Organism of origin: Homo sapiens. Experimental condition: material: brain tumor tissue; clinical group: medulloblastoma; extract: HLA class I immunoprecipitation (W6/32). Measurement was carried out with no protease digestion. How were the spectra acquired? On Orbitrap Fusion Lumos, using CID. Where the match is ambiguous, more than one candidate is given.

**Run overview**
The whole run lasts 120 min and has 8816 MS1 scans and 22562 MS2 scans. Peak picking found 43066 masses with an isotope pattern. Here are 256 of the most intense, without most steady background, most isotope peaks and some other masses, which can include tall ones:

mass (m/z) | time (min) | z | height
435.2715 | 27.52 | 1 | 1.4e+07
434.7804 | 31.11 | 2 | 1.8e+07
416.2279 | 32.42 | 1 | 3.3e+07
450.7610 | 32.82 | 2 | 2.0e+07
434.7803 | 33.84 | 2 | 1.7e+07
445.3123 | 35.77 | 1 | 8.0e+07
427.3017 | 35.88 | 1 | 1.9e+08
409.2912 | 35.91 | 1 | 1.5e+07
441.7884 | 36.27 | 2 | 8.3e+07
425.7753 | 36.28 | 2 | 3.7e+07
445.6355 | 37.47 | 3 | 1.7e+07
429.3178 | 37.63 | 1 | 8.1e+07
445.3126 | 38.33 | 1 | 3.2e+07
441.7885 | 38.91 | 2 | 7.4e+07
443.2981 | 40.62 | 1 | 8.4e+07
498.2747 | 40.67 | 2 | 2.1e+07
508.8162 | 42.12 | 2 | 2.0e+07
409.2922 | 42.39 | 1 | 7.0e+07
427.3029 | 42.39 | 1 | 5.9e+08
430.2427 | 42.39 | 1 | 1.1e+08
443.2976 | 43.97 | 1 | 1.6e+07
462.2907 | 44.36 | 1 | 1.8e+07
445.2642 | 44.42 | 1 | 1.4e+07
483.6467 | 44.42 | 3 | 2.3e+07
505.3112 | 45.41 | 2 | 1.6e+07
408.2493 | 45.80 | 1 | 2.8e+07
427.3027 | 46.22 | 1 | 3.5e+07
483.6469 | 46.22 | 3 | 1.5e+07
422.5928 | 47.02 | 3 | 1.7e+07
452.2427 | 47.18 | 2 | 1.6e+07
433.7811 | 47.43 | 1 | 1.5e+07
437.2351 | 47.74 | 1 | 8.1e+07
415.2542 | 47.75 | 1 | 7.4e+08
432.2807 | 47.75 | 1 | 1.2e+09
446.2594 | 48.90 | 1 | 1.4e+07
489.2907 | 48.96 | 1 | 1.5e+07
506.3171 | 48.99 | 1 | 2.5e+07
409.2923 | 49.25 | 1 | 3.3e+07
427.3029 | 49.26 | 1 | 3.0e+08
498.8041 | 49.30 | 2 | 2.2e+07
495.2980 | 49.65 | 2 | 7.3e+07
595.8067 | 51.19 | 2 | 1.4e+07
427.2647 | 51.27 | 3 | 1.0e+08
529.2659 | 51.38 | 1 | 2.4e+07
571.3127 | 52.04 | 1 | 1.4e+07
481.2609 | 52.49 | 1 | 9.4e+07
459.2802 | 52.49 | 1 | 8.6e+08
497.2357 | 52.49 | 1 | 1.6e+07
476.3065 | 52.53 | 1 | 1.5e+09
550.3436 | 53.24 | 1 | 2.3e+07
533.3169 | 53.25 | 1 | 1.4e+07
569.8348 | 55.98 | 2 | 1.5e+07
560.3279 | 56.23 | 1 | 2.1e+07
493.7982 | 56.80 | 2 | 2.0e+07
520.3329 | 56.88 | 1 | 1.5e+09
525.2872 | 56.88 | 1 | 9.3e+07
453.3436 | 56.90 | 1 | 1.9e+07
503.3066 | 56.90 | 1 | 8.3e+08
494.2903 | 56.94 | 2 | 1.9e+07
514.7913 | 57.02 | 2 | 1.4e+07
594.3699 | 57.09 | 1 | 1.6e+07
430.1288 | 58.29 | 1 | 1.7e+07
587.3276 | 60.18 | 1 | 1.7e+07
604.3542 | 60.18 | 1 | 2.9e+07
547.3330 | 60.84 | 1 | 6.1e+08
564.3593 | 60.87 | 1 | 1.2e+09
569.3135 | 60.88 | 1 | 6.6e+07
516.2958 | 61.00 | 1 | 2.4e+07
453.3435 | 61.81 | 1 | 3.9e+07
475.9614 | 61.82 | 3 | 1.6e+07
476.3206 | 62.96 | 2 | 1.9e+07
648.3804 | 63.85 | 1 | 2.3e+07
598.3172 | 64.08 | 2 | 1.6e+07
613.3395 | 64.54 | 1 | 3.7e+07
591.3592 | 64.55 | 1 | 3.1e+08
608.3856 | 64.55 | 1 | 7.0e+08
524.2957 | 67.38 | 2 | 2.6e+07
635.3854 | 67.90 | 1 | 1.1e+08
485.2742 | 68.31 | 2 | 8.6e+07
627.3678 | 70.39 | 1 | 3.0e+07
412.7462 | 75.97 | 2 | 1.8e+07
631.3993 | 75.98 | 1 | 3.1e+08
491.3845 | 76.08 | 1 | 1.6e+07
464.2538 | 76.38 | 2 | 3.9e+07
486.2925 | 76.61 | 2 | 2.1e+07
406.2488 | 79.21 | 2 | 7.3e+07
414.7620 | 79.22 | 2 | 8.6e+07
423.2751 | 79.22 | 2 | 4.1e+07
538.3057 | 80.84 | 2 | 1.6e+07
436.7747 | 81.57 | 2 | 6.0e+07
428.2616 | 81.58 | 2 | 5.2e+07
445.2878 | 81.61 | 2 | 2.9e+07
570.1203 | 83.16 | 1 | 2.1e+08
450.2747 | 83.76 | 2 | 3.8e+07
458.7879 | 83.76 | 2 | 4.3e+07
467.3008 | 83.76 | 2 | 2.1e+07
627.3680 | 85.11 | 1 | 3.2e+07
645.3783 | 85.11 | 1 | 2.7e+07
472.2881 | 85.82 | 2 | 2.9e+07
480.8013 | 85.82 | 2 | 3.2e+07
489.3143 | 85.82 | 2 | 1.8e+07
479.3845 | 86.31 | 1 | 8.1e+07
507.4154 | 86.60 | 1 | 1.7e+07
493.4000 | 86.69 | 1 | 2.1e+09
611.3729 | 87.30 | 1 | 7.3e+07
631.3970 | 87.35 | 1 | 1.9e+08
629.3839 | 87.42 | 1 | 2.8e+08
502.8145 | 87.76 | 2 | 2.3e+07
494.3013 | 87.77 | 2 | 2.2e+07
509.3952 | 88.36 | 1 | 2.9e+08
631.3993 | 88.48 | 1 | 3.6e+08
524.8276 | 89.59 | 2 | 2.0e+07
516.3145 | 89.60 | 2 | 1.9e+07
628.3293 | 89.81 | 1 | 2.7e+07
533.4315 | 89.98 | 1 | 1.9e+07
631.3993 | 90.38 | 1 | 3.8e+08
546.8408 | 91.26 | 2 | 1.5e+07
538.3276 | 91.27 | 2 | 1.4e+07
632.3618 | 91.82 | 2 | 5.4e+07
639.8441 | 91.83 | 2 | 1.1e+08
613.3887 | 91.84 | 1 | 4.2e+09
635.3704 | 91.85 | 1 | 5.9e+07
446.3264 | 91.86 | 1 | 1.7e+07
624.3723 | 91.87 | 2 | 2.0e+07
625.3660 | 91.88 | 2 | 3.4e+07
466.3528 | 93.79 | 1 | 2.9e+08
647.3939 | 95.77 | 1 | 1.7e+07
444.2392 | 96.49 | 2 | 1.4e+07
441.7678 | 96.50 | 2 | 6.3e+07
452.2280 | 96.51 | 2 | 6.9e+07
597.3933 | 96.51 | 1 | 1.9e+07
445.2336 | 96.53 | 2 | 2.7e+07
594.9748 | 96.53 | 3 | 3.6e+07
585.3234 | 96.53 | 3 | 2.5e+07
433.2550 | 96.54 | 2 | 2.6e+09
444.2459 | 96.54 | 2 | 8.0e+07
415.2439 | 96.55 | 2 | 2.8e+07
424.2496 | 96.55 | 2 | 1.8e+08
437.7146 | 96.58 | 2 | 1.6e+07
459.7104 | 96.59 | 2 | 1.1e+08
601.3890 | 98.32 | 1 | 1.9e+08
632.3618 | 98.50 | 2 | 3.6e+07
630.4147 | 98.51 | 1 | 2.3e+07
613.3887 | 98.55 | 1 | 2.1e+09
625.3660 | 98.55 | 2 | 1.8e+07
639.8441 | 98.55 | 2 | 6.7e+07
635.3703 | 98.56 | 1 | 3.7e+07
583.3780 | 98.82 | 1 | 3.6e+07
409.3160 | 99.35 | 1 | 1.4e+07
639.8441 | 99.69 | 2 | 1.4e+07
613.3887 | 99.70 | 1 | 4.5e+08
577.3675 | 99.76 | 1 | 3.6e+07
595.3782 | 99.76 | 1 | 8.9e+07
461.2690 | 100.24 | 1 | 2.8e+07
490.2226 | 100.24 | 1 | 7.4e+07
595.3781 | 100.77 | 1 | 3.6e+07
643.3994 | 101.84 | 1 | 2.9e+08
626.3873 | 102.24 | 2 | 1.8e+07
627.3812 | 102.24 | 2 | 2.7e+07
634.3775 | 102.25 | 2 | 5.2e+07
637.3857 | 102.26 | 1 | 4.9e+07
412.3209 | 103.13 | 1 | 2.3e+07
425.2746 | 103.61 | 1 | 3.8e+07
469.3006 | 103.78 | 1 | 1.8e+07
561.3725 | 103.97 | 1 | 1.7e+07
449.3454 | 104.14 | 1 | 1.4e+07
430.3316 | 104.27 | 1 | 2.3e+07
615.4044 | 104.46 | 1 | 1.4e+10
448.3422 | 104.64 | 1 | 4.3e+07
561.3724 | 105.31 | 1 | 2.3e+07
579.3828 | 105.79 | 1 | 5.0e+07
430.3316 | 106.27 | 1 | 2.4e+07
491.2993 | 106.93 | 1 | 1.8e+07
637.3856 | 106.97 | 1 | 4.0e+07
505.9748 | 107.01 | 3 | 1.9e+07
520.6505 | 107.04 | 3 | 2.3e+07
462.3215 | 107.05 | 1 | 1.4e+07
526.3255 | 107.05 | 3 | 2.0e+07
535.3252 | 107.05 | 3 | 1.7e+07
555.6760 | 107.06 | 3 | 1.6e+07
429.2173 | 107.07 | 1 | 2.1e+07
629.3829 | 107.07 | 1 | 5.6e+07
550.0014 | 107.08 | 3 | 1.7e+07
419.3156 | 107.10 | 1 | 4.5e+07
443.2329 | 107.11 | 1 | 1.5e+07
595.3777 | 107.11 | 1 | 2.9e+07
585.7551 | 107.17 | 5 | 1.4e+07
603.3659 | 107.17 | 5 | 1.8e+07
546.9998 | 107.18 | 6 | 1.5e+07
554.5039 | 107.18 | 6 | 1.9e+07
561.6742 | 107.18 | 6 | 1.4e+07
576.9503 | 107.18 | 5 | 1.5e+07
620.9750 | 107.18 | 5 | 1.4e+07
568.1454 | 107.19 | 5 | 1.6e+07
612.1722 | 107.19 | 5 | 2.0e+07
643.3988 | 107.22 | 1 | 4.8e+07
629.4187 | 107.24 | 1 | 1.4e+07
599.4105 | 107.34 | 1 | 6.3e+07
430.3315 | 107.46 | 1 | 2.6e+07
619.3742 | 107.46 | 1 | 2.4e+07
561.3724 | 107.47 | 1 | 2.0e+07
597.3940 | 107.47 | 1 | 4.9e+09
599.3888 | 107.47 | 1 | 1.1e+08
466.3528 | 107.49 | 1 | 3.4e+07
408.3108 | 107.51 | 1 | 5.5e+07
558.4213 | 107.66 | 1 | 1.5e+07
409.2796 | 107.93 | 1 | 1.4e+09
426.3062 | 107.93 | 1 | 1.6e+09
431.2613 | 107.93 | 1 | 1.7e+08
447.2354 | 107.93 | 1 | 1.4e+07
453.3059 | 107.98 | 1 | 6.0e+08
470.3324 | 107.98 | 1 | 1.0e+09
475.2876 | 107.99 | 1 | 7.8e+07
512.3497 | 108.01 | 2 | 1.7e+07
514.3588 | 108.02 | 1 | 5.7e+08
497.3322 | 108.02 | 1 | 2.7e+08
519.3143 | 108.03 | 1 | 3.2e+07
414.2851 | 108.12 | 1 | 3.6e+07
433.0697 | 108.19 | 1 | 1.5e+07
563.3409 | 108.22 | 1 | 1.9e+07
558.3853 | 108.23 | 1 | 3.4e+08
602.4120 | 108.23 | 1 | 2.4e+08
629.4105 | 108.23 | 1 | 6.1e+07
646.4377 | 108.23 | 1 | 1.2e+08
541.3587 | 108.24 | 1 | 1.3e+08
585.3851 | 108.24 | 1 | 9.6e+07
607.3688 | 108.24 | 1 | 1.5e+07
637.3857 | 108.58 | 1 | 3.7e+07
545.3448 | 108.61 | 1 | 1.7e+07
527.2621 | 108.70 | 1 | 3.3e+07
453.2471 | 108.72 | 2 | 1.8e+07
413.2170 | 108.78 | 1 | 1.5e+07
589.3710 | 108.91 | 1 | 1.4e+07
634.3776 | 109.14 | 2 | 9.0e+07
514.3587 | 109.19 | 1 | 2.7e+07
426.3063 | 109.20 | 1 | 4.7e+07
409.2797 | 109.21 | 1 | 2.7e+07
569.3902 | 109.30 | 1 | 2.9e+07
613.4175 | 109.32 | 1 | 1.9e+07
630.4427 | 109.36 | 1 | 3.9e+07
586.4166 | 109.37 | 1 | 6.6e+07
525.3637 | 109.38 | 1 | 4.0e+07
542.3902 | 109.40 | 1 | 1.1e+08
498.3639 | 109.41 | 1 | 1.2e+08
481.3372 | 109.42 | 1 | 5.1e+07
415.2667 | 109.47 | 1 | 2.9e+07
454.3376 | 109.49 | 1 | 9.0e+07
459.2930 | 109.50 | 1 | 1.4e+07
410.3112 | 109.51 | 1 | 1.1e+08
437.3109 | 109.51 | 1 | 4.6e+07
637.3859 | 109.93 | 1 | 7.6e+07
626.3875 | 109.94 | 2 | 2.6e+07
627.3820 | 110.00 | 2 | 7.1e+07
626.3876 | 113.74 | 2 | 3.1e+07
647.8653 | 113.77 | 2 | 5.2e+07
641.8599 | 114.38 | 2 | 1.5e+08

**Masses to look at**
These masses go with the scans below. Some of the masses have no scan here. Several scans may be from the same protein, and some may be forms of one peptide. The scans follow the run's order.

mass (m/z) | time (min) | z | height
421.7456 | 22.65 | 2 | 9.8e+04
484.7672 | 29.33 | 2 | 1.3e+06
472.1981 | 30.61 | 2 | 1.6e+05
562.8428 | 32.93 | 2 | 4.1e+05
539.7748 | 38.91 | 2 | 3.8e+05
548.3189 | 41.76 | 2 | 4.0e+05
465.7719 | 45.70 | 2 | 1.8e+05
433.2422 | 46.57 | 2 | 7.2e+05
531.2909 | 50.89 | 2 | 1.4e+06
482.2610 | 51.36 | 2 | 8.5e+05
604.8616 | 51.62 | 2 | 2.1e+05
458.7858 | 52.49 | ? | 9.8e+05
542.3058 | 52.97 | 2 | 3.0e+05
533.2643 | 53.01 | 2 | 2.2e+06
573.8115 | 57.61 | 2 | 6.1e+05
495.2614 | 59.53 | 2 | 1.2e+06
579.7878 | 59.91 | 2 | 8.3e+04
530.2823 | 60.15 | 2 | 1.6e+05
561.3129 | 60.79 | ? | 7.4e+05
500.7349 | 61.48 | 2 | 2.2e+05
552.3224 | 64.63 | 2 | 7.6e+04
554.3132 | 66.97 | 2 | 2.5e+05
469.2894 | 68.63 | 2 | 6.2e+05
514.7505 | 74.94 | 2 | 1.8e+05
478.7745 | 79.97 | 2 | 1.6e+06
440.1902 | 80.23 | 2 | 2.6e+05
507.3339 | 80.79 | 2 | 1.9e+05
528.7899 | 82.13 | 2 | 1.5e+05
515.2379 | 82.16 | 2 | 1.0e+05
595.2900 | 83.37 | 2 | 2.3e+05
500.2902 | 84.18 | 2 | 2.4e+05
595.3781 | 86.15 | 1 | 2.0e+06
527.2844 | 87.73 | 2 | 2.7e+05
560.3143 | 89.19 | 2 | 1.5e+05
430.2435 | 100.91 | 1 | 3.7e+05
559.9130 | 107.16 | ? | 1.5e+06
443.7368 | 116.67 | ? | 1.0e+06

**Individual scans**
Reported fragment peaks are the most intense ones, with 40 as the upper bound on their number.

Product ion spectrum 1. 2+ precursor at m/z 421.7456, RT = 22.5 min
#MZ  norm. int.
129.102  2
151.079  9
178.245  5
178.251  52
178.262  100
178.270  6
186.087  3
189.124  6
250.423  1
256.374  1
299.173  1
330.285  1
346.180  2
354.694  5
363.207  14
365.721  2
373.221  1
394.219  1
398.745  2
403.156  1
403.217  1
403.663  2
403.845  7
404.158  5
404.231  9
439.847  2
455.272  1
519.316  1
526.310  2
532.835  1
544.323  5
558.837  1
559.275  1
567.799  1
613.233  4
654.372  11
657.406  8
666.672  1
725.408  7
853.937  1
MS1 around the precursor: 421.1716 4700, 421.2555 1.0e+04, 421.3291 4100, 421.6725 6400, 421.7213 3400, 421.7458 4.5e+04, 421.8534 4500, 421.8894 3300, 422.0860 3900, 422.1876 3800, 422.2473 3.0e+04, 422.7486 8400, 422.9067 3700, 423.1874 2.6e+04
Fragment annotation:
mz,ion
186.087,b2
189.124,y2
299.173,b3
354.694,b7-NH3(2+)
363.207,b7(2+)
455.272,b4
526.310,b5
544.323,y5
654.372,b6
657.406,y6
725.408,b7
Proposed peptide: GQIRAQAV - firm

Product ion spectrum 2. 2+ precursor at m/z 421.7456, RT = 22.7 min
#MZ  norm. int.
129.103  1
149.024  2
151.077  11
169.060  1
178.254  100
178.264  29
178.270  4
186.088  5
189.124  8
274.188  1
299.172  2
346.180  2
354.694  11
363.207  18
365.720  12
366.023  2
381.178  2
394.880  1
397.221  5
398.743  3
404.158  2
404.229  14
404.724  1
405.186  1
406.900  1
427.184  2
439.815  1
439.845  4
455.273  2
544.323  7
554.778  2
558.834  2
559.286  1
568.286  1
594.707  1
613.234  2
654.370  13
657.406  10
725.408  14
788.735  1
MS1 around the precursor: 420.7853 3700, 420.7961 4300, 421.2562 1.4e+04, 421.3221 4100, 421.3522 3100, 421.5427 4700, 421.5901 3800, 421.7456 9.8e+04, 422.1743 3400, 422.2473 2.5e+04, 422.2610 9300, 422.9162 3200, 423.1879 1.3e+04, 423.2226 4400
The same precursor as scan 1 and at about the same time. Shared peaks include that scan's b3, b4, b6, b7, b7(2+), y2, y5 and y6.
Fragment annotation:
mz,ion
169.060,b2-NH3
186.088,b2
189.124,y2
299.172,b3
354.694,b7-NH3(2+)
363.207,b7(2+)
455.273,b4
544.323,y5
654.370,b6
657.406,y6
725.408,b7
Proposed peptide: GQIRAQAV - firm

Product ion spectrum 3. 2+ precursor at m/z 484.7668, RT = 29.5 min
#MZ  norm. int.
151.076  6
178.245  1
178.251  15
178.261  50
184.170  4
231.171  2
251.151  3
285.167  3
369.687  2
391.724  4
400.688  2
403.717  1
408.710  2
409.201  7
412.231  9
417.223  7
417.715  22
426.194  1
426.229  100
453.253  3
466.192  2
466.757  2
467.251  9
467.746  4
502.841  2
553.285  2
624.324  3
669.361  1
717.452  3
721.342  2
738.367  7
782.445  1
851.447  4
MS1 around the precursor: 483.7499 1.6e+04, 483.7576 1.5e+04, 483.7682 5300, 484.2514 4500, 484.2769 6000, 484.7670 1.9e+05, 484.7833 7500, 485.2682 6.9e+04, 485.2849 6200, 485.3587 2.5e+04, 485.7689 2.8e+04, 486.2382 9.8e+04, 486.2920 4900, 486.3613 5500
Fragment annotation:
mz,ion
231.171,y2
285.167,b2
369.687,b7(2+)
417.223,b8-H2O(2+)
417.715,b8-NH3(2+)
426.229,b8(2+)
553.285,b5
624.324,b6
721.342,b7-NH3
738.367,b7
851.447,b8
Proposed peptide: RQGPNANLV - firm

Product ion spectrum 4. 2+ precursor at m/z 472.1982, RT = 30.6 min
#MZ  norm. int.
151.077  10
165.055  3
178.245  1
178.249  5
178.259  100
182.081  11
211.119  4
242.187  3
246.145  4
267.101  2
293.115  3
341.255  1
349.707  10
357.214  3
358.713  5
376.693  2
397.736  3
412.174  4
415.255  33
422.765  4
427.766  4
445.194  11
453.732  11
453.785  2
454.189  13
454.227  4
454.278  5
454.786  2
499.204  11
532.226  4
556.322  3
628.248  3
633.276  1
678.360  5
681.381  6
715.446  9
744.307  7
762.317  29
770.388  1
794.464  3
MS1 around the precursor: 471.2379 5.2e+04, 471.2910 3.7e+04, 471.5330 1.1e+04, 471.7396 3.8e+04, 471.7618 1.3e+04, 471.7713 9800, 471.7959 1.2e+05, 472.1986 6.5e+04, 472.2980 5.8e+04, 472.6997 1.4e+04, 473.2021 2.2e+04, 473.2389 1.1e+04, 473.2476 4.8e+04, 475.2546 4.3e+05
Fragment annotation:
mz,ion
182.081,y1
293.115,y2-H2O
412.174,y3
445.194,b4
499.204,y4
532.226,b5
628.248,y5
633.276,b6
744.307,b7-H2O
762.317,b7
Proposed peptide: SEVESTEY - firm

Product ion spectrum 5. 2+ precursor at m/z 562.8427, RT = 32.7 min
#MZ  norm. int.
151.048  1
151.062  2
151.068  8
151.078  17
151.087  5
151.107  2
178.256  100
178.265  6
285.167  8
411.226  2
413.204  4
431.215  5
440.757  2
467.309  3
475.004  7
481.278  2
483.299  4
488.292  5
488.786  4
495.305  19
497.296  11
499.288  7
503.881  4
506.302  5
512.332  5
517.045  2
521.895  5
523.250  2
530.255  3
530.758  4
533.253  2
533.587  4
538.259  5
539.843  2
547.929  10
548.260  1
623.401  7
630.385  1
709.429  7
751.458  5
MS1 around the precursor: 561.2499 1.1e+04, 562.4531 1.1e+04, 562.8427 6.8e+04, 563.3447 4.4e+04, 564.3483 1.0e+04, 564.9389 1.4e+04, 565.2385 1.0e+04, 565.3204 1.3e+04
Fragment annotation:
mz,ion
285.167,b2
440.757,b7(2+)
467.309,a4
488.292,b8-H2O(2+)
488.786,b8-NH3(2+)
495.305,b4
497.296,b8(2+)
499.288,internal IKQE
623.401,b5
630.385,y5
709.429,internal PIKQEL
751.458,b6
Proposed peptide: RQPIKQELI - firm

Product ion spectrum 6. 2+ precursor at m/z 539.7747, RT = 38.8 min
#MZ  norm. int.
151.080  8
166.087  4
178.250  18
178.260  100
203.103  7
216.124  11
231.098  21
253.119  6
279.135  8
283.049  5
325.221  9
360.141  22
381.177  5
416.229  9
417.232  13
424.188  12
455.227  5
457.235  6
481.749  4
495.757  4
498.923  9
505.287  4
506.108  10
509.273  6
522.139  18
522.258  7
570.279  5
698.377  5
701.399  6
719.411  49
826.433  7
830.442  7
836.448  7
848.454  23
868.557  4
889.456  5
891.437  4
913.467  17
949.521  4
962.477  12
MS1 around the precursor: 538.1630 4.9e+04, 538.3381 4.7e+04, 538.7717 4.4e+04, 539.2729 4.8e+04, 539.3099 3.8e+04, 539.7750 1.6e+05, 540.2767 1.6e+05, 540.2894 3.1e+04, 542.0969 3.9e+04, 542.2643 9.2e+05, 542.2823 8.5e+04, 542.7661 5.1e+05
Fragment annotation:
mz,ion
166.087,y1
203.103,a2
231.098,b2
253.119,y2
360.141,b3
381.177,y3
457.235,b8(2+)
509.273,y4
570.279,b5
698.377,b6
701.399,y6-H2O
719.411,y6
826.433,b7
830.442,y7-H2O
848.454,y7
913.467,b8
Proposed peptide: TEEPLKQSF - firm

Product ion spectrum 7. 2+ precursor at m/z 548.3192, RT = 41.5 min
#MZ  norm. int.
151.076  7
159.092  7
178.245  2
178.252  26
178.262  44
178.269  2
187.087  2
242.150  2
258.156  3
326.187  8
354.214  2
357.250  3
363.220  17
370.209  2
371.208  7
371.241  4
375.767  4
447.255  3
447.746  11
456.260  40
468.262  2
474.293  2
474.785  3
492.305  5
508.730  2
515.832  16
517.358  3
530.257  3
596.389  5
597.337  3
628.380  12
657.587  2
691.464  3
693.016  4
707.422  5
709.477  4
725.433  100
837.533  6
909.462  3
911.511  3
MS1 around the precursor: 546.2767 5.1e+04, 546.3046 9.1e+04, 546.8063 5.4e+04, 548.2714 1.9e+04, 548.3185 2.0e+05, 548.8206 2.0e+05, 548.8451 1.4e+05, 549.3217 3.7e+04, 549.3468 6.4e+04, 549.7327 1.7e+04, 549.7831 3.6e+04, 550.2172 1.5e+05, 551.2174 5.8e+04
Fragment annotation:
mz,ion
159.092,imm. W
354.214,y6-H2O(2+)
363.220,y6(2+)
371.208,b3
447.255,y7-H2O(2+)
447.746,y7-NH3(2+)
456.260,y7(2+)
468.262,b4
628.380,y5
707.422,y6-H2O
725.433,y6
911.511,y7
Proposed peptide: ALWPPVREK - good
Apparently also in the isolation window: TRIPKIQQL [z=2] - b2 258.156, b3 371.241, b5 596.389, b6 709.477, b7 837.533

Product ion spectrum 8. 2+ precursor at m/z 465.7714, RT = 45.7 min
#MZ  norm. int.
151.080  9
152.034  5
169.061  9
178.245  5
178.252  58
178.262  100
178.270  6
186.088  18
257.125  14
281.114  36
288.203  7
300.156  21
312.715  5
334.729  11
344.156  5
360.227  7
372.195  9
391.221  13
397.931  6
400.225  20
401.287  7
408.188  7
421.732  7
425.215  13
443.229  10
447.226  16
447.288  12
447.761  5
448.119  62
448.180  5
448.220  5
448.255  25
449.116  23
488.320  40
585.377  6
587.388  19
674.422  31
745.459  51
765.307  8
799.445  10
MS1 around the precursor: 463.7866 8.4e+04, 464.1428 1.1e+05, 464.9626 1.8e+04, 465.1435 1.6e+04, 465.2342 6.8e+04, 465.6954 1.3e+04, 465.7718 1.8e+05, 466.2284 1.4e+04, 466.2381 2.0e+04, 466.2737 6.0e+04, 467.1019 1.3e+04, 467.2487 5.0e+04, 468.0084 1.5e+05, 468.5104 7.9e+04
Fragment annotation:
mz,ion
169.061,b2-NH3
186.088,b2
257.125,b3
288.203,y2
344.156,b4
391.221,b8-H2O(2+)
400.225,b8(2+)
401.287,y3
425.215,b5-H2O
443.229,b5
488.320,y4
587.388,y5
674.422,y6
745.459,y7
799.445,b8
Proposed peptide: GQASVSLRL - firm

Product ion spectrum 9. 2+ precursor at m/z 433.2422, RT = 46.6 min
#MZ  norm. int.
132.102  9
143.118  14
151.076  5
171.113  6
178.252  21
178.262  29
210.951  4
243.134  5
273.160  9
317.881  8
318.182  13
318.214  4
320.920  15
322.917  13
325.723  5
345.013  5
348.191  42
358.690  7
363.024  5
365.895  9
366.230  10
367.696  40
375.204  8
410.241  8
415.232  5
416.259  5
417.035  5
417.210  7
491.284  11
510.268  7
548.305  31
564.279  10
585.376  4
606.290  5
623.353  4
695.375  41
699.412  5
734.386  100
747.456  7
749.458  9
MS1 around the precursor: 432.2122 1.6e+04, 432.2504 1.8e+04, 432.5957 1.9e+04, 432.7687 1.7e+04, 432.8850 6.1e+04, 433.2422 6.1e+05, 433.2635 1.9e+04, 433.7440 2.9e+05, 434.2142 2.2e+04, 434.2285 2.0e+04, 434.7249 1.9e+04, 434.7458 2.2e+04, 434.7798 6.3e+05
Fragment annotation:
mz,ion
132.102,y1
143.118,a2
171.113,b2
318.182,b3
348.191,y7(2+)
358.690,b8-H2O(2+)
367.696,b8(2+)
375.204,b4
491.284,y5
548.305,y6
606.290,b7
695.375,y7
734.386,b8
Proposed peptide: GLFGGSSKI - firm

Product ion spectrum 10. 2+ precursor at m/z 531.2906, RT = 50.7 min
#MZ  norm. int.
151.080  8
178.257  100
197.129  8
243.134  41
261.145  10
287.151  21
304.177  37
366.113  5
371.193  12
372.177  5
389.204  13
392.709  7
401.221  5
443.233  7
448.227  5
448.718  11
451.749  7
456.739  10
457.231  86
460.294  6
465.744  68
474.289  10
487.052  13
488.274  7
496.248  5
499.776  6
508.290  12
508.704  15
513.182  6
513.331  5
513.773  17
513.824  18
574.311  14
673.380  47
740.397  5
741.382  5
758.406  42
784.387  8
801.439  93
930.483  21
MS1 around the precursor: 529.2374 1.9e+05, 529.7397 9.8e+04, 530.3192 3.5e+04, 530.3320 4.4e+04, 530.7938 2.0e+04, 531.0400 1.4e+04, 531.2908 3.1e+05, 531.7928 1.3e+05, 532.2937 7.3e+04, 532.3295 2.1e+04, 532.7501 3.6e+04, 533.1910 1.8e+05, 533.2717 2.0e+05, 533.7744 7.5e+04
Fragment annotation:
mz,ion
243.134,y2-H2O
261.145,y2
287.151,b2-NH3
304.177,b2
371.193,y3-H2O
372.177,y3-NH3
389.204,y3
392.709,b7-NH3(2+)
401.221,b7(2+)
456.739,b8-H2O(2+)
457.231,b8-NH3(2+)
465.744,b8(2+)
488.274,y4
574.311,b5
673.380,b6
740.397,y7-H2O
741.382,y7-NH3
758.406,y7
801.439,b7
930.483,b8
Proposed peptide: FRVGNVQEL - firm

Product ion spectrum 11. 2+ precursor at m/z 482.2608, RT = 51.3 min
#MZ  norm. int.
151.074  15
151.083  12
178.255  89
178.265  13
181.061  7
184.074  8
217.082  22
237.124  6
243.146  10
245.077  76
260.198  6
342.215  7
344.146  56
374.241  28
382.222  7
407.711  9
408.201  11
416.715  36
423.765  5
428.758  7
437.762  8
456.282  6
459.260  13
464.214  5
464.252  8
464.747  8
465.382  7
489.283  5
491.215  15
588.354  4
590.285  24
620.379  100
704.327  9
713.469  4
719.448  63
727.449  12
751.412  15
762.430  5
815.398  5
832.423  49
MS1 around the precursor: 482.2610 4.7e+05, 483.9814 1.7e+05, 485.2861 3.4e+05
Fragment annotation:
mz,ion
217.082,a2
243.146,internal NK
245.077,b2
260.198,y2
342.215,internal VNK
344.146,b3
374.241,y3
407.711,b7-H2O(2+)
408.201,b7-NH3(2+)
416.715,b7(2+)
456.282,y4-NH3
489.283,internal FVNK
491.215,b4
590.285,b5
620.379,y5
704.327,b6
719.448,y6
815.398,b7-NH3
832.423,b7
Proposed peptide: DEVFVNKL - firm

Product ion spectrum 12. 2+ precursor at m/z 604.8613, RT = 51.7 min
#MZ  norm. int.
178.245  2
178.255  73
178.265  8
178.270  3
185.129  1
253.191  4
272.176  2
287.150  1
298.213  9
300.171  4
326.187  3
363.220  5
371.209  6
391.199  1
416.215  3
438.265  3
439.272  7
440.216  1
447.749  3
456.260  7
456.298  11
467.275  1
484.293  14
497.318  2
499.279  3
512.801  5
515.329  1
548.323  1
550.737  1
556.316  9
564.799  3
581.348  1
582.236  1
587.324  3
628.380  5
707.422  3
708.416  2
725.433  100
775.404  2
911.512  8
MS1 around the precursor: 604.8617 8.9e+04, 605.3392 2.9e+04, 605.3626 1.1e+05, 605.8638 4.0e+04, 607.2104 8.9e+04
Relative to scan 7, this peptide measures about 113.08 Da heavier. The peaks in common include that scan's y5, y6, y6(2+), y7 and y7(2+). Moved by the same mass: that scan's b3 to 484.293 (b4 here), b4 to 581.348 (b5 here).
Fragment annotation:
mz,ion
185.129,b2
272.176,internal LW-CO
298.213,b3
300.171,internal LW
363.220,y6(2+)
371.209,internal ALW
447.749,y7-NH3(2+)
456.260,y7(2+)
456.298,a4
484.293,b4
512.801,y8(2+)
548.323,y9(2+)
581.348,b5
628.380,y5
707.422,y6-H2O
725.433,y6
911.512,y7
Proposed peptide: IALWPPVREK - firm

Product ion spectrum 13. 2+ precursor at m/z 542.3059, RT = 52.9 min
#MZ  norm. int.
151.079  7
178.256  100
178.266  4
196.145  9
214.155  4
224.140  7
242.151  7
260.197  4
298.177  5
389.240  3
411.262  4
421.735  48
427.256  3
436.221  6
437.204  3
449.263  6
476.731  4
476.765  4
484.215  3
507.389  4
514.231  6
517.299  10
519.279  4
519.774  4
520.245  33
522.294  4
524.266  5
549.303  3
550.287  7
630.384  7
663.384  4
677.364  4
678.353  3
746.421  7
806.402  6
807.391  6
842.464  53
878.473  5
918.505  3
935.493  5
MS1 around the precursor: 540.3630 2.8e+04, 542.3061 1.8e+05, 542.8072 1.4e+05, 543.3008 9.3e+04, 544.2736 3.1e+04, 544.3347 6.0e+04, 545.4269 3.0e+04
Fragment annotation:
mz,ion
214.155,a2
224.140,b2-H2O
242.151,b2
260.197,y2
389.240,y3
421.735,y7(2+)
436.221,b4-H2O
437.204,b4-NH3
476.765,b8(2+)
517.299,y4
549.303,b5-H2O
550.287,b5-NH3
630.384,y5
677.364,b6-H2O
678.353,b6-NH3
806.402,b7-H2O
807.391,b7-NH3
842.464,y7
935.493,b8-NH3
Proposed peptide: QLPDIQEKL - firm

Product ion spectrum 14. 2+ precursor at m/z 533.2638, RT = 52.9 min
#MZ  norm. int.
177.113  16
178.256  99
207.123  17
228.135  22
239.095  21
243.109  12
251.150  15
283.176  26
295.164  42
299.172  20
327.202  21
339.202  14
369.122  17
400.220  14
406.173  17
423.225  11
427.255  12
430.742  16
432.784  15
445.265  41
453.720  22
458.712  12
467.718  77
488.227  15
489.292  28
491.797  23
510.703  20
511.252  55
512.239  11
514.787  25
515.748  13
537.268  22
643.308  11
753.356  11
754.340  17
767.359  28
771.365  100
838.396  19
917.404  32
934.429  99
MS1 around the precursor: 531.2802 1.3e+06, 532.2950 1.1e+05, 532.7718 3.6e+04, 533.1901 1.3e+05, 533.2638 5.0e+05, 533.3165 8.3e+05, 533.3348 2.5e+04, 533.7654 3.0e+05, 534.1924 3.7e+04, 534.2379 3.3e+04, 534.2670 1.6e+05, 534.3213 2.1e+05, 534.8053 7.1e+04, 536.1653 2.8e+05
Fragment annotation:
mz,ion
228.135,b2
243.109,internal NQ
295.164,y2
299.172,b3
400.220,b4
406.173,internal NQY
423.225,y3
511.252,b5-H2O
512.239,b5-NH3
537.268,y4
643.308,b6
753.356,b7-H2O
754.340,b7-NH3
767.359,y6
771.365,b7
838.396,y7
917.404,b8-NH3
934.429,b8
Proposed peptide: NLATENQYL - firm

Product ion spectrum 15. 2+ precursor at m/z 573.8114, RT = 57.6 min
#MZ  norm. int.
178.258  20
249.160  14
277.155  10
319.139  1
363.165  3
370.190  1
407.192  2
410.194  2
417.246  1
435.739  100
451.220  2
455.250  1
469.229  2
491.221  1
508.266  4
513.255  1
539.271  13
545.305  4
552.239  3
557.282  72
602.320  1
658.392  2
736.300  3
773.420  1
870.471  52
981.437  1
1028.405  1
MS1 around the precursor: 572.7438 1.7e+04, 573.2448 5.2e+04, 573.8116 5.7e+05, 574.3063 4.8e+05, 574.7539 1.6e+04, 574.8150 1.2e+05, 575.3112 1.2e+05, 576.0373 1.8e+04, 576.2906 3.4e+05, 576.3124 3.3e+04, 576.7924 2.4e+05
Fragment annotation:
mz,ion
249.160,a2
277.155,b2
417.246,y3
435.739,y7(2+)
508.266,b8(2+)
545.305,y4
602.320,b5
658.392,y5
773.420,y6
870.471,y7
Proposed peptide: YLPDIQERL - firm

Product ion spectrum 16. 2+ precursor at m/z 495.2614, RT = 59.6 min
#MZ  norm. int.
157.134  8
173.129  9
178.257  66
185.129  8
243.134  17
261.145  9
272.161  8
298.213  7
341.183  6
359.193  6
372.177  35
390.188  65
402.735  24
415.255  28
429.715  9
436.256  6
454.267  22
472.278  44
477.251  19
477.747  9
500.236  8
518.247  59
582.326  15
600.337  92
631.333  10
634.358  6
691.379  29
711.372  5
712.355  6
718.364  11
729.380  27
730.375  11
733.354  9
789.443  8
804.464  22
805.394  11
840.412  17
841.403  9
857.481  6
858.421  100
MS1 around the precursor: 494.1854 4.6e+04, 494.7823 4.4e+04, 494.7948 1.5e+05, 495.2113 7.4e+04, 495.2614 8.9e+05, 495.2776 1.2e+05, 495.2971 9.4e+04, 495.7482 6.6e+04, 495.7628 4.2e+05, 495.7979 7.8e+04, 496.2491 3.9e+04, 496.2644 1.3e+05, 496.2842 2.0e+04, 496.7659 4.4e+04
Fragment annotation:
mz,ion
157.134,a2
185.129,b2
243.134,y2-H2O
261.145,y2
272.161,b3
341.183,b4-H2O
359.193,b4
372.177,y3-H2O
390.188,y3
454.267,b5-H2O
472.278,b5
500.236,y4-H2O
518.247,y4
582.326,b6-H2O
600.337,b6
631.333,y5
711.372,b7-H2O
712.355,b7-NH3
718.364,y6
729.380,b7
805.394,y7
840.412,b8-H2O
841.403,b8-NH3
858.421,b8
Proposed peptide: ALSSLQEEL - good

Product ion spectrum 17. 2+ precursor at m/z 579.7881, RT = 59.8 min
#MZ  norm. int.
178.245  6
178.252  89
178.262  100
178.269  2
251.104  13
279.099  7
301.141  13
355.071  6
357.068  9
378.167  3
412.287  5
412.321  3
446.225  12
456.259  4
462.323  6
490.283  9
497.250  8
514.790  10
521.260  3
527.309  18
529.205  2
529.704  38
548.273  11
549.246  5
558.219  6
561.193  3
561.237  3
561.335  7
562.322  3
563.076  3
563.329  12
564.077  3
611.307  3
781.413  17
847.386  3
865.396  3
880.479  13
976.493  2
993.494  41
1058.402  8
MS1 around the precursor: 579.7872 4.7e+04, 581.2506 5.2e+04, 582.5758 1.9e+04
Fragment annotation:
mz,ion
251.104,a2
279.099,b2
378.167,b3
446.225,internal DTTK
497.250,b9(2+)
548.273,b5
611.307,y5
781.413,y7
847.386,b8-H2O
865.396,b8
880.479,y8
993.494,b9
Proposed peptide: DYVGLDTTKF - firm

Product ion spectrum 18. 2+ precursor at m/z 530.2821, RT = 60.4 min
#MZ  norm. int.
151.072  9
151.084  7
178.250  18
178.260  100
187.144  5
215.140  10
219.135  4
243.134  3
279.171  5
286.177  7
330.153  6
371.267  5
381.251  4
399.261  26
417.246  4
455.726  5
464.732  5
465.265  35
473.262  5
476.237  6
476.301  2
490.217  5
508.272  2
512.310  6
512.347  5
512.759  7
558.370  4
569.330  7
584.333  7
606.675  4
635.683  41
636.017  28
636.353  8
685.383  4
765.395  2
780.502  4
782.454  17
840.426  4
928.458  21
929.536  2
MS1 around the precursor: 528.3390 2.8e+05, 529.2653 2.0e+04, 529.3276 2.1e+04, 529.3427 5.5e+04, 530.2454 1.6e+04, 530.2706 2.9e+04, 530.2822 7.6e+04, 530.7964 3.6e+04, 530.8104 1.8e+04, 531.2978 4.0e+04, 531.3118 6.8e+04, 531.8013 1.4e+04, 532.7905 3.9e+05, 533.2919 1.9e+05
Fragment annotation:
mz,ion
243.134,y2-NH3
476.237,y4
584.333,b5
685.383,b6
928.458,b8
Proposed peptide: VLIEETDQL - good

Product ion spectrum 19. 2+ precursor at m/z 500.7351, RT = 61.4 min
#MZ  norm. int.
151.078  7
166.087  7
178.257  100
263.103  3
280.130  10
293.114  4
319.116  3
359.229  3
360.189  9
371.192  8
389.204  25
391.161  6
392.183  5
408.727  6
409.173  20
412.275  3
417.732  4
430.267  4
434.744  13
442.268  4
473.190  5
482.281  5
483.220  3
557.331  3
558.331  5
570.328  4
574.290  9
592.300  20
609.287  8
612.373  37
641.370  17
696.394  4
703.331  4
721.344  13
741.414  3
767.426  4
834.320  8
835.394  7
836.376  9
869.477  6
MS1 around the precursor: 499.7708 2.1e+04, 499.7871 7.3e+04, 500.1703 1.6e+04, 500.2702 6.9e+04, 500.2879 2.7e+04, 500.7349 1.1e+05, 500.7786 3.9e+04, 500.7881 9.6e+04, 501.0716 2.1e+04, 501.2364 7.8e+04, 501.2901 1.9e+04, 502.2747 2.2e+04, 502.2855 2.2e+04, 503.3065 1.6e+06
Fragment annotation:
mz,ion
166.087,y1
263.103,y2-NH3
280.130,y2
293.114,b2
391.161,y3-H2O
392.183,b3
409.173,y3
574.290,b5-H2O
592.300,b5
609.287,y5
703.331,b6-H2O
721.344,b6
835.394,b7
Proposed peptide: YEVTVENF - firm

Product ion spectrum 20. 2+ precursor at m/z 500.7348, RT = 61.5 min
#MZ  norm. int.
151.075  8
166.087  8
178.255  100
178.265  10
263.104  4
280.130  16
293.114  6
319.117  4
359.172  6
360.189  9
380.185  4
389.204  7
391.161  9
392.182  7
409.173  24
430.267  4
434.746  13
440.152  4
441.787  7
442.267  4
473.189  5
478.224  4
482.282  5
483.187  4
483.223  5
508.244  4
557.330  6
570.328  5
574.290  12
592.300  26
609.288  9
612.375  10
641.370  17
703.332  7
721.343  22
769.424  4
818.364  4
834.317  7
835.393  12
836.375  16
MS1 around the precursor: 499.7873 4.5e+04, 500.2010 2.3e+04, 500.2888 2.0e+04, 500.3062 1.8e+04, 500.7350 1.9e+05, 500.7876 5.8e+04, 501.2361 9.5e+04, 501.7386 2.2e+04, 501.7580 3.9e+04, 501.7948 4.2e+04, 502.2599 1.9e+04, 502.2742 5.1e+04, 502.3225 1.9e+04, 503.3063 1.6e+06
Same precursor as scan 19 and at about the same time. Shared peaks include scan 19's b3, b5, b6, b7, y1, y2, y3 and y5.
Fragment annotation:
mz,ion
166.087,y1
263.104,y2-NH3
280.130,y2
293.114,b2
391.161,y3-H2O
392.182,b3
409.173,y3
508.244,y4
574.290,b5-H2O
592.300,b5
609.288,y5
703.332,b6-H2O
721.343,b6
818.364,b7-NH3
835.393,b7
Proposed peptide: YEVTVENF - firm

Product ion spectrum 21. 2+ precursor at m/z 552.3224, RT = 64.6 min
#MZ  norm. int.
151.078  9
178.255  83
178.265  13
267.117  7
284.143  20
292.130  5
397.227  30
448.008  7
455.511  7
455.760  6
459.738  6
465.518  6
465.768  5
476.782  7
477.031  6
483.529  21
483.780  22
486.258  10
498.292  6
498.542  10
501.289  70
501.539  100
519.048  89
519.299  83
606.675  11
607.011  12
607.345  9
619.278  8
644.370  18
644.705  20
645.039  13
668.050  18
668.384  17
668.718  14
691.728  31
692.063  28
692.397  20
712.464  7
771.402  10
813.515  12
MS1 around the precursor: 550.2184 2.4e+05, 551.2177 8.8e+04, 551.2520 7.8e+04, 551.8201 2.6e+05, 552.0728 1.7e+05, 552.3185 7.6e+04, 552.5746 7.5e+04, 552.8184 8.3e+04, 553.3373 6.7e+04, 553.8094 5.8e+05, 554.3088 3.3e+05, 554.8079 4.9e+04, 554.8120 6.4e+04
Fragment annotation: none made
Proposed peptide: ILKEIVEM(+15.99)L - tentative; else TRARLPAYR - speculative
The fragments do not clearly separate these candidates.

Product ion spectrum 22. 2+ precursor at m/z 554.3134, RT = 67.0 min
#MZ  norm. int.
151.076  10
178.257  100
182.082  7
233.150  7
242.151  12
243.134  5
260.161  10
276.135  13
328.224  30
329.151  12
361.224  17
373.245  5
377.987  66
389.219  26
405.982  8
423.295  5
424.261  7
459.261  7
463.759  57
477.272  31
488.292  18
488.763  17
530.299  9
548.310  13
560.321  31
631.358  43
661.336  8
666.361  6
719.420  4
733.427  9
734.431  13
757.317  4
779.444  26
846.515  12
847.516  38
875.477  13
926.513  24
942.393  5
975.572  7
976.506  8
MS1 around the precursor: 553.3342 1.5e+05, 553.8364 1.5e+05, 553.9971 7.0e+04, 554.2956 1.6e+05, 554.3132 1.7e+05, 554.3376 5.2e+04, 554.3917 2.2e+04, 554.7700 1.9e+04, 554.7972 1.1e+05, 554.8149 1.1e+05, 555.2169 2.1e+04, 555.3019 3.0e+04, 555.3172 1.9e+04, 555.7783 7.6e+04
Fragment annotation:
mz,ion
233.150,y2
459.261,y4-H2O
477.272,y4
488.763,b9(2+)
530.299,y5-H2O
548.310,y5
560.321,b5
631.358,b6
875.477,b8
Proposed peptide: KQFGVAPFTI - good

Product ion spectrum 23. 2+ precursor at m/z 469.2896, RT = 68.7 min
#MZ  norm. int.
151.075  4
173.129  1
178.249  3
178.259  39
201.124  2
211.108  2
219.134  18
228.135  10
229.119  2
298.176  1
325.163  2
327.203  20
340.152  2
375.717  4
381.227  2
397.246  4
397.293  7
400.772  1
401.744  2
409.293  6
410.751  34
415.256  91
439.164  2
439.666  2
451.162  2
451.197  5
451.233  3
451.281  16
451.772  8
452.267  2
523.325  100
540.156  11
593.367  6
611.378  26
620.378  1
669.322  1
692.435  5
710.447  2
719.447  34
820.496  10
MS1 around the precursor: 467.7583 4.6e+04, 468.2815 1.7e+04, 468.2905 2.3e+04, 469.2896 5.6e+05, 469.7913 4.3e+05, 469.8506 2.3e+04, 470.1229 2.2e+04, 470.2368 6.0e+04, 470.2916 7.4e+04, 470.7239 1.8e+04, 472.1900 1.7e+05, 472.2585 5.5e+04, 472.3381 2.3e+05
Fragment annotation:
mz,ion
201.124,y2-H2O
211.108,b2-NH3
219.134,y2
228.135,b2
298.176,internal PVT
327.203,b3
397.246,y4-H2O
415.256,y4
523.325,b5
593.367,y6-H2O
611.378,y6
620.378,b6
692.435,y7-H2O
710.447,y7
719.447,b7
820.496,b8
Proposed peptide: VQVPVPVTV - firm

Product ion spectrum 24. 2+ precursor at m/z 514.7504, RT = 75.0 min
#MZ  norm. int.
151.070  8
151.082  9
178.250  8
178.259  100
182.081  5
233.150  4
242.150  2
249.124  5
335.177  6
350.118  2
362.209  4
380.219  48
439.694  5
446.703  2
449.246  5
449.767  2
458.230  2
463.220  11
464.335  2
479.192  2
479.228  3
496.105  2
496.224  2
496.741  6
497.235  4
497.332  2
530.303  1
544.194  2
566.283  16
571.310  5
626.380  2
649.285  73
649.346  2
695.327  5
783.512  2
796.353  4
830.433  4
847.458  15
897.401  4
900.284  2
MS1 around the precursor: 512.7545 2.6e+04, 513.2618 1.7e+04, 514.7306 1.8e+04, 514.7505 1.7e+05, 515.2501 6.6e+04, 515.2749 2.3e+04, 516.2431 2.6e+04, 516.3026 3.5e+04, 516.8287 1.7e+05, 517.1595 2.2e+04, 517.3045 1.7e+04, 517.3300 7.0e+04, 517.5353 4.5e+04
Fragment annotation:
mz,ion
233.150,y2
249.124,internal FT
362.209,y3-H2O
380.219,y3
463.220,b4
566.283,y5
649.285,b6
695.327,y6
796.353,b7
897.401,b8
Proposed peptide: GLYEGEFTL - firm

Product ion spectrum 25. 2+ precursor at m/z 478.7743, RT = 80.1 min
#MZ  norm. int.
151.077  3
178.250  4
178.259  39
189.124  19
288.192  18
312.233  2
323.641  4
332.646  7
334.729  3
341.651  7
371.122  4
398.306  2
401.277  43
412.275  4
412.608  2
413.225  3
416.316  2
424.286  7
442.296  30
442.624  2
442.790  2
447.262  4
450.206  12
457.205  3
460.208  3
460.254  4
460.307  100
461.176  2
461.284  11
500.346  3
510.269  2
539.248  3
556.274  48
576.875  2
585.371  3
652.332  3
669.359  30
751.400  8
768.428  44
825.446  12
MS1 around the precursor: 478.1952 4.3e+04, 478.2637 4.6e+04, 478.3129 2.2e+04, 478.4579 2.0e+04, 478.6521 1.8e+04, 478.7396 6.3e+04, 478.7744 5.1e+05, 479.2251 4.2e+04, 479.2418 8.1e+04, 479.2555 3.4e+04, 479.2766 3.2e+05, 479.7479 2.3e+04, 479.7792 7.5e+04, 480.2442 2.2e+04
Fragment annotation:
mz,ion
189.124,y2
288.192,y3
401.277,y4
457.205,b4
500.346,y5
539.248,b5-NH3
556.274,b5
652.332,b6-NH3
669.359,b6
751.400,b7-NH3
768.428,b7
825.446,b8
Proposed peptide: NLNDVLVGL - firm

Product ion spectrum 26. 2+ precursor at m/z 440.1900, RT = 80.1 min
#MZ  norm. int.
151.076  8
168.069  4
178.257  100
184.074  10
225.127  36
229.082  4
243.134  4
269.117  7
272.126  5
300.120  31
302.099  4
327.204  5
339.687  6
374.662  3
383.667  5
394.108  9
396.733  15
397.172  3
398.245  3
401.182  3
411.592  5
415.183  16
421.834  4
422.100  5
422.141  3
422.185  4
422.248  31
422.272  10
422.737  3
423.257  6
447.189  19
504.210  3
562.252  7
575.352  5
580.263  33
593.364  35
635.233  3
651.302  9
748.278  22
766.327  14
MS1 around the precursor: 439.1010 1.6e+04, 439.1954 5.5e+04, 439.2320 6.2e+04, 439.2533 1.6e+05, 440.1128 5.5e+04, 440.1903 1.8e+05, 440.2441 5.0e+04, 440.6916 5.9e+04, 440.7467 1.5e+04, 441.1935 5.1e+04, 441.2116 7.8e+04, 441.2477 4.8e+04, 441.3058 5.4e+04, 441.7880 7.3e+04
Fragment annotation:
mz,ion
229.082,b2
243.134,y2-H2O
272.126,a3
300.120,b3
302.099,internal GDE
415.183,y4-H2O
447.189,b4
504.210,b5
562.252,y5-H2O
580.263,y5
651.302,y6
748.278,b7
766.327,y7
Proposed peptide: (+42.01)-ADAFGDEL - firm

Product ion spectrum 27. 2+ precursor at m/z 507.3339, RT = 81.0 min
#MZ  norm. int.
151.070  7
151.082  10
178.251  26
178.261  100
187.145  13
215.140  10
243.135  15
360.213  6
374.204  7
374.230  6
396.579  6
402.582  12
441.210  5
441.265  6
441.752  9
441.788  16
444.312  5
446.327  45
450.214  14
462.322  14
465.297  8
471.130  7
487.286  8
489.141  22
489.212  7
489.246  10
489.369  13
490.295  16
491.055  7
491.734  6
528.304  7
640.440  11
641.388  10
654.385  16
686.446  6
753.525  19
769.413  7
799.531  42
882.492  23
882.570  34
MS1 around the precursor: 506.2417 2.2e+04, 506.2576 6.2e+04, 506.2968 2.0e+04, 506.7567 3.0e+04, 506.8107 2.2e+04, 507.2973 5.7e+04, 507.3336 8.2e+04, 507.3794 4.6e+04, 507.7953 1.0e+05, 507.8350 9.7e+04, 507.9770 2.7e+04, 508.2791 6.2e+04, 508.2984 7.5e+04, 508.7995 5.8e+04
Fragment annotation:
mz,ion
187.145,a2
215.140,b2
243.135,y2-H2O
374.230,y3
441.788,b8(2+)
640.440,b6
686.446,y6
753.525,b7
799.531,y7
882.570,b8
Proposed peptide: TLLKALLEI - good

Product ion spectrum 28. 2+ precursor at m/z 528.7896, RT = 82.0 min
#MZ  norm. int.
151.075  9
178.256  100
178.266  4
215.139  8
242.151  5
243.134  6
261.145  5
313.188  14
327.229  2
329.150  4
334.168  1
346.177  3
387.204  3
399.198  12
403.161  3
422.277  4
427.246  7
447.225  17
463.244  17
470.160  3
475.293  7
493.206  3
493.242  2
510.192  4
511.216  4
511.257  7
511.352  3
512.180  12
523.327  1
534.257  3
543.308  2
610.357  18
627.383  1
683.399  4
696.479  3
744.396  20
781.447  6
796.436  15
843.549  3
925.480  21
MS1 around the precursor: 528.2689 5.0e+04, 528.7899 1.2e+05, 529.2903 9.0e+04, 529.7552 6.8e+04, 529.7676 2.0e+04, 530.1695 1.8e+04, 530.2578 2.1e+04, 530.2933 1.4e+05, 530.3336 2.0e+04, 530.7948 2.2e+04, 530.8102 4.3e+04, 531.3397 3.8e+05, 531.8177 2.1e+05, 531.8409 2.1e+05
Fragment annotation:
mz,ion
242.151,b2
243.134,y2-H2O
261.145,y2
313.188,b3
387.204,internal LSW
403.161,internal SWE
447.225,y3
523.327,b5
534.257,y4
610.357,b6
744.396,y6
796.436,b7
925.480,b8
Proposed peptide: IQAPLSWEL - firm

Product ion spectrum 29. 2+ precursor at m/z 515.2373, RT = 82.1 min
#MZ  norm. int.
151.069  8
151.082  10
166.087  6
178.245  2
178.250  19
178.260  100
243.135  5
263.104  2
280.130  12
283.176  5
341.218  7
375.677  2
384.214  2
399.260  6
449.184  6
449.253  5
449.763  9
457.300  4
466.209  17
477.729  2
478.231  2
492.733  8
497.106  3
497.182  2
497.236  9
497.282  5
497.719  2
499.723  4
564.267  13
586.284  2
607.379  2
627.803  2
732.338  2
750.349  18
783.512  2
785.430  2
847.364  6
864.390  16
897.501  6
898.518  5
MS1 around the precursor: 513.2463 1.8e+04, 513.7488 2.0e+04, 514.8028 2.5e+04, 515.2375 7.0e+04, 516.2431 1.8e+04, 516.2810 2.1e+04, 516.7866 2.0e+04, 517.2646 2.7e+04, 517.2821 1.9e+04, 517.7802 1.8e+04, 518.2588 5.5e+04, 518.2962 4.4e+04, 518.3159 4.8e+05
Fragment annotation:
mz,ion
166.087,y1
243.135,b2
263.104,y2-NH3
280.130,y2
449.184,y3-NH3
466.209,y3
564.267,b5
732.338,b6-H2O
750.349,b6
847.364,b7-NH3
864.390,b7
Proposed peptide: IESSFWNF - firm

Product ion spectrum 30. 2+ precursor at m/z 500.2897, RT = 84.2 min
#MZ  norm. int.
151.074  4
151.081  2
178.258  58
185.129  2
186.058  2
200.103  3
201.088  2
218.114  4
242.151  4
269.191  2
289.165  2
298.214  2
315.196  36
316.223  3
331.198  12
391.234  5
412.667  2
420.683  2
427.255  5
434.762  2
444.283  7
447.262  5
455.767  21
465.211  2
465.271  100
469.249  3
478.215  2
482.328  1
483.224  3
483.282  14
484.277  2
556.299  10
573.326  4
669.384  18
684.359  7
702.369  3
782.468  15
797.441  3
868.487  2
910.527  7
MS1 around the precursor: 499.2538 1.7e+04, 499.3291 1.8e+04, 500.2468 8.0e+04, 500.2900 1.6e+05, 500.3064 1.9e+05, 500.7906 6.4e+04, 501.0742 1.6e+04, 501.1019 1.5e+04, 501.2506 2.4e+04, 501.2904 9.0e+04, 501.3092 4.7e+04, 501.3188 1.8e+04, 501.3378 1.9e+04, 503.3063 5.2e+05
Fragment annotation:
mz,ion
185.129,b2
200.103,y2-H2O
201.088,y2-NH3
218.114,y2
298.214,b3
331.198,y3
427.255,b4
444.283,y4
484.277,internal ELLQ
556.299,b5
573.326,y5
669.384,b6
684.359,y6-H2O
702.369,y6
782.468,b7
797.441,y7-H2O
910.527,b8
Proposed peptide: ALIEELLQA - firm

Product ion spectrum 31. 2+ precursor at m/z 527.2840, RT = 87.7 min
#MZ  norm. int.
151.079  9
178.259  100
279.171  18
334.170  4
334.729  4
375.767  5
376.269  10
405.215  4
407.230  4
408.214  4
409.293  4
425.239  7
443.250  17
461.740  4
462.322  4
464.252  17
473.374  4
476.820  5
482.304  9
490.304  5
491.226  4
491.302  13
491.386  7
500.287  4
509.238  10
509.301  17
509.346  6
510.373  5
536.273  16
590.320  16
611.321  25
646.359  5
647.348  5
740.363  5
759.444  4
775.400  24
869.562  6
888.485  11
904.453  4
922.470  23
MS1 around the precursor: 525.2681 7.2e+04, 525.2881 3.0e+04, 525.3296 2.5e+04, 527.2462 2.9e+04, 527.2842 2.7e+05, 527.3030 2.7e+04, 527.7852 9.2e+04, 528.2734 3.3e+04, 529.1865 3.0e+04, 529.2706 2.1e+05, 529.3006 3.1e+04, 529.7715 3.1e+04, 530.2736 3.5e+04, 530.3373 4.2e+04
Fragment annotation:
mz,ion
279.171,y2
407.230,y3
425.239,b4-H2O
443.250,b4
464.252,y4
590.320,b5
611.321,y5
647.348,b6
740.363,y6
775.400,b7
904.453,b8-H2O
922.470,b8
Proposed peptide: LLSEFGQFL - firm

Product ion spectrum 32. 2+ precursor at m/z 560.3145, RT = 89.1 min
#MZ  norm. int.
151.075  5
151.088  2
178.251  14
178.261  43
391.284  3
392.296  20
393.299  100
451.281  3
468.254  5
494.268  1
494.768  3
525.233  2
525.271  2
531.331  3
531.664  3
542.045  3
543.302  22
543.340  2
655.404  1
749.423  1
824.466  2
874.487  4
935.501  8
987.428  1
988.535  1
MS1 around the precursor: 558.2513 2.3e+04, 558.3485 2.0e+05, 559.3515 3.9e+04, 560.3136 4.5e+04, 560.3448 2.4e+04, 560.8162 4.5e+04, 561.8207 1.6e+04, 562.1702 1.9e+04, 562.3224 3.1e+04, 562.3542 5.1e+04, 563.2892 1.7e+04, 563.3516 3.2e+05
Fragment annotation:
mz,ion
468.254,y7(2+)
494.768,b8(2+)
749.423,y6
874.487,b7
935.501,y7
988.535,b8
Proposed peptide: ALWDKLFNL - good

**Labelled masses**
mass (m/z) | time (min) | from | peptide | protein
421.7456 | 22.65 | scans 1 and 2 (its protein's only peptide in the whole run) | GQIRAQAV | PHLDB1 (rests on one peptide)
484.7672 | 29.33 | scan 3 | RQGPNANLV | STAG2
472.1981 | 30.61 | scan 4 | SEVESTEY | CAPRIN1
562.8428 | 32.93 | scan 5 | RQPIKQELI | ZIC1 (or a close relative)
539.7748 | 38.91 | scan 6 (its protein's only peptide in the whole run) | TEEPLKQSF | GRAMD2B (rests on one peptide)
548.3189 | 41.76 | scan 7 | ALWPPVREK | TCAF1
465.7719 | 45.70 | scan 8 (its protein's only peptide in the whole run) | GQASVSLRL | ZNF324 (rests on one peptide)
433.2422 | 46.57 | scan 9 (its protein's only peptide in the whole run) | GLFGGSSKI | NAPA (rests on one peptide)
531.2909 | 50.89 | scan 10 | FRVGNVQEL | COL6A3
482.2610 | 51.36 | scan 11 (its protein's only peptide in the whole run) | DEVFVNKL | EPC1 (rests on one peptide)
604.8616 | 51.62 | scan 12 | IALWPPVREK | TCAF1
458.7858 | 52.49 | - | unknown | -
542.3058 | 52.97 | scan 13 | QLPDIQEKL | SYNE2
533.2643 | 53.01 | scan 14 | NLATENQYL | CCPG1
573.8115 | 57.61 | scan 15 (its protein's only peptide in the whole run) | YLPDIQERL | DOP1A (rests on one peptide)
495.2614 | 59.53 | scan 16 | ALSSLQEEL | CCPG1
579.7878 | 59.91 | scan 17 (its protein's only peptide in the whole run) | DYVGLDTTKF | HADH (rests on one peptide)
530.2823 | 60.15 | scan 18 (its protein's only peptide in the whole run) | VLIEETDQL | ELOA (rests on one peptide)
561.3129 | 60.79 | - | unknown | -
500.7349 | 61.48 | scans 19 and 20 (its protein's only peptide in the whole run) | YEVTVENF | PIGK (rests on one peptide)
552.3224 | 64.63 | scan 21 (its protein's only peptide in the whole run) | ILKEIVEM(+15.99)L (uncertain) | SKIC2, if the peptide is right (rests on one peptide)
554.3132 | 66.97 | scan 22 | KQFGVAPFTI | COL6A3
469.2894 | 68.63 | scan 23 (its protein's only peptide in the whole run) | VQVPVPVTV | CTCF (rests on one peptide)
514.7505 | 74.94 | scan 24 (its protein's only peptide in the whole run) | GLYEGEFTL | MBTPS1 (rests on one peptide)
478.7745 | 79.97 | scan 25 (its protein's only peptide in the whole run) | NLNDVLVGL | BIN1 (rests on one peptide)
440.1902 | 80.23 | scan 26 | (+42.01)-ADAFGDEL | MTREX
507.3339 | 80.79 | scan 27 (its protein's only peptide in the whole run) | TLLKALLEI | IDO1 (rests on one peptide)
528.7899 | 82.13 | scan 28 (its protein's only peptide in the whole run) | IQAPLSWEL | TMT1A (rests on one peptide)
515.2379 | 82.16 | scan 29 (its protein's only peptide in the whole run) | IESSFWNF | FARSA (rests on one peptide)
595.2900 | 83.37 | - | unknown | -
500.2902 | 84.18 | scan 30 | ALIEELLQA | CGNL1
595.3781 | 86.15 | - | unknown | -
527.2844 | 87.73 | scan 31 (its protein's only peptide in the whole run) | LLSEFGQFL | SIN3B (or a close relative) (rests on one peptide)
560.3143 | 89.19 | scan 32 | ALWDKLFNL | SYNE2
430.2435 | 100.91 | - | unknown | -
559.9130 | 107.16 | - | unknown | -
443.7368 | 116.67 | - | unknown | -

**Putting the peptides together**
- Scans 7 and 12: 2 peptides of TRPM8 channel-associated factor 1 (TCAF1, Q9Y4C2). These scans cover residues 800-809 of its 921 residues.
- Scans 10 and 22: 2 peptides of Collagen alpha-3(VI) chain (COL6A3, P12111). These scans cover residues 1360-1369 and 1797-1805 of its 3177 residues.
- Scans 13 and 32: 2 peptides of Nesprin-2 (SYNE2, Q8WXH0). These scans cover residues 1646-1654 and 5043-5051 of its 6885 residues.
- Scans 14 and 16: 2 peptides of Cell cycle progression protein 1 (CCPG1, Q9ULG6). These scans cover residues 302-310 and 320-328 of its 757 residues.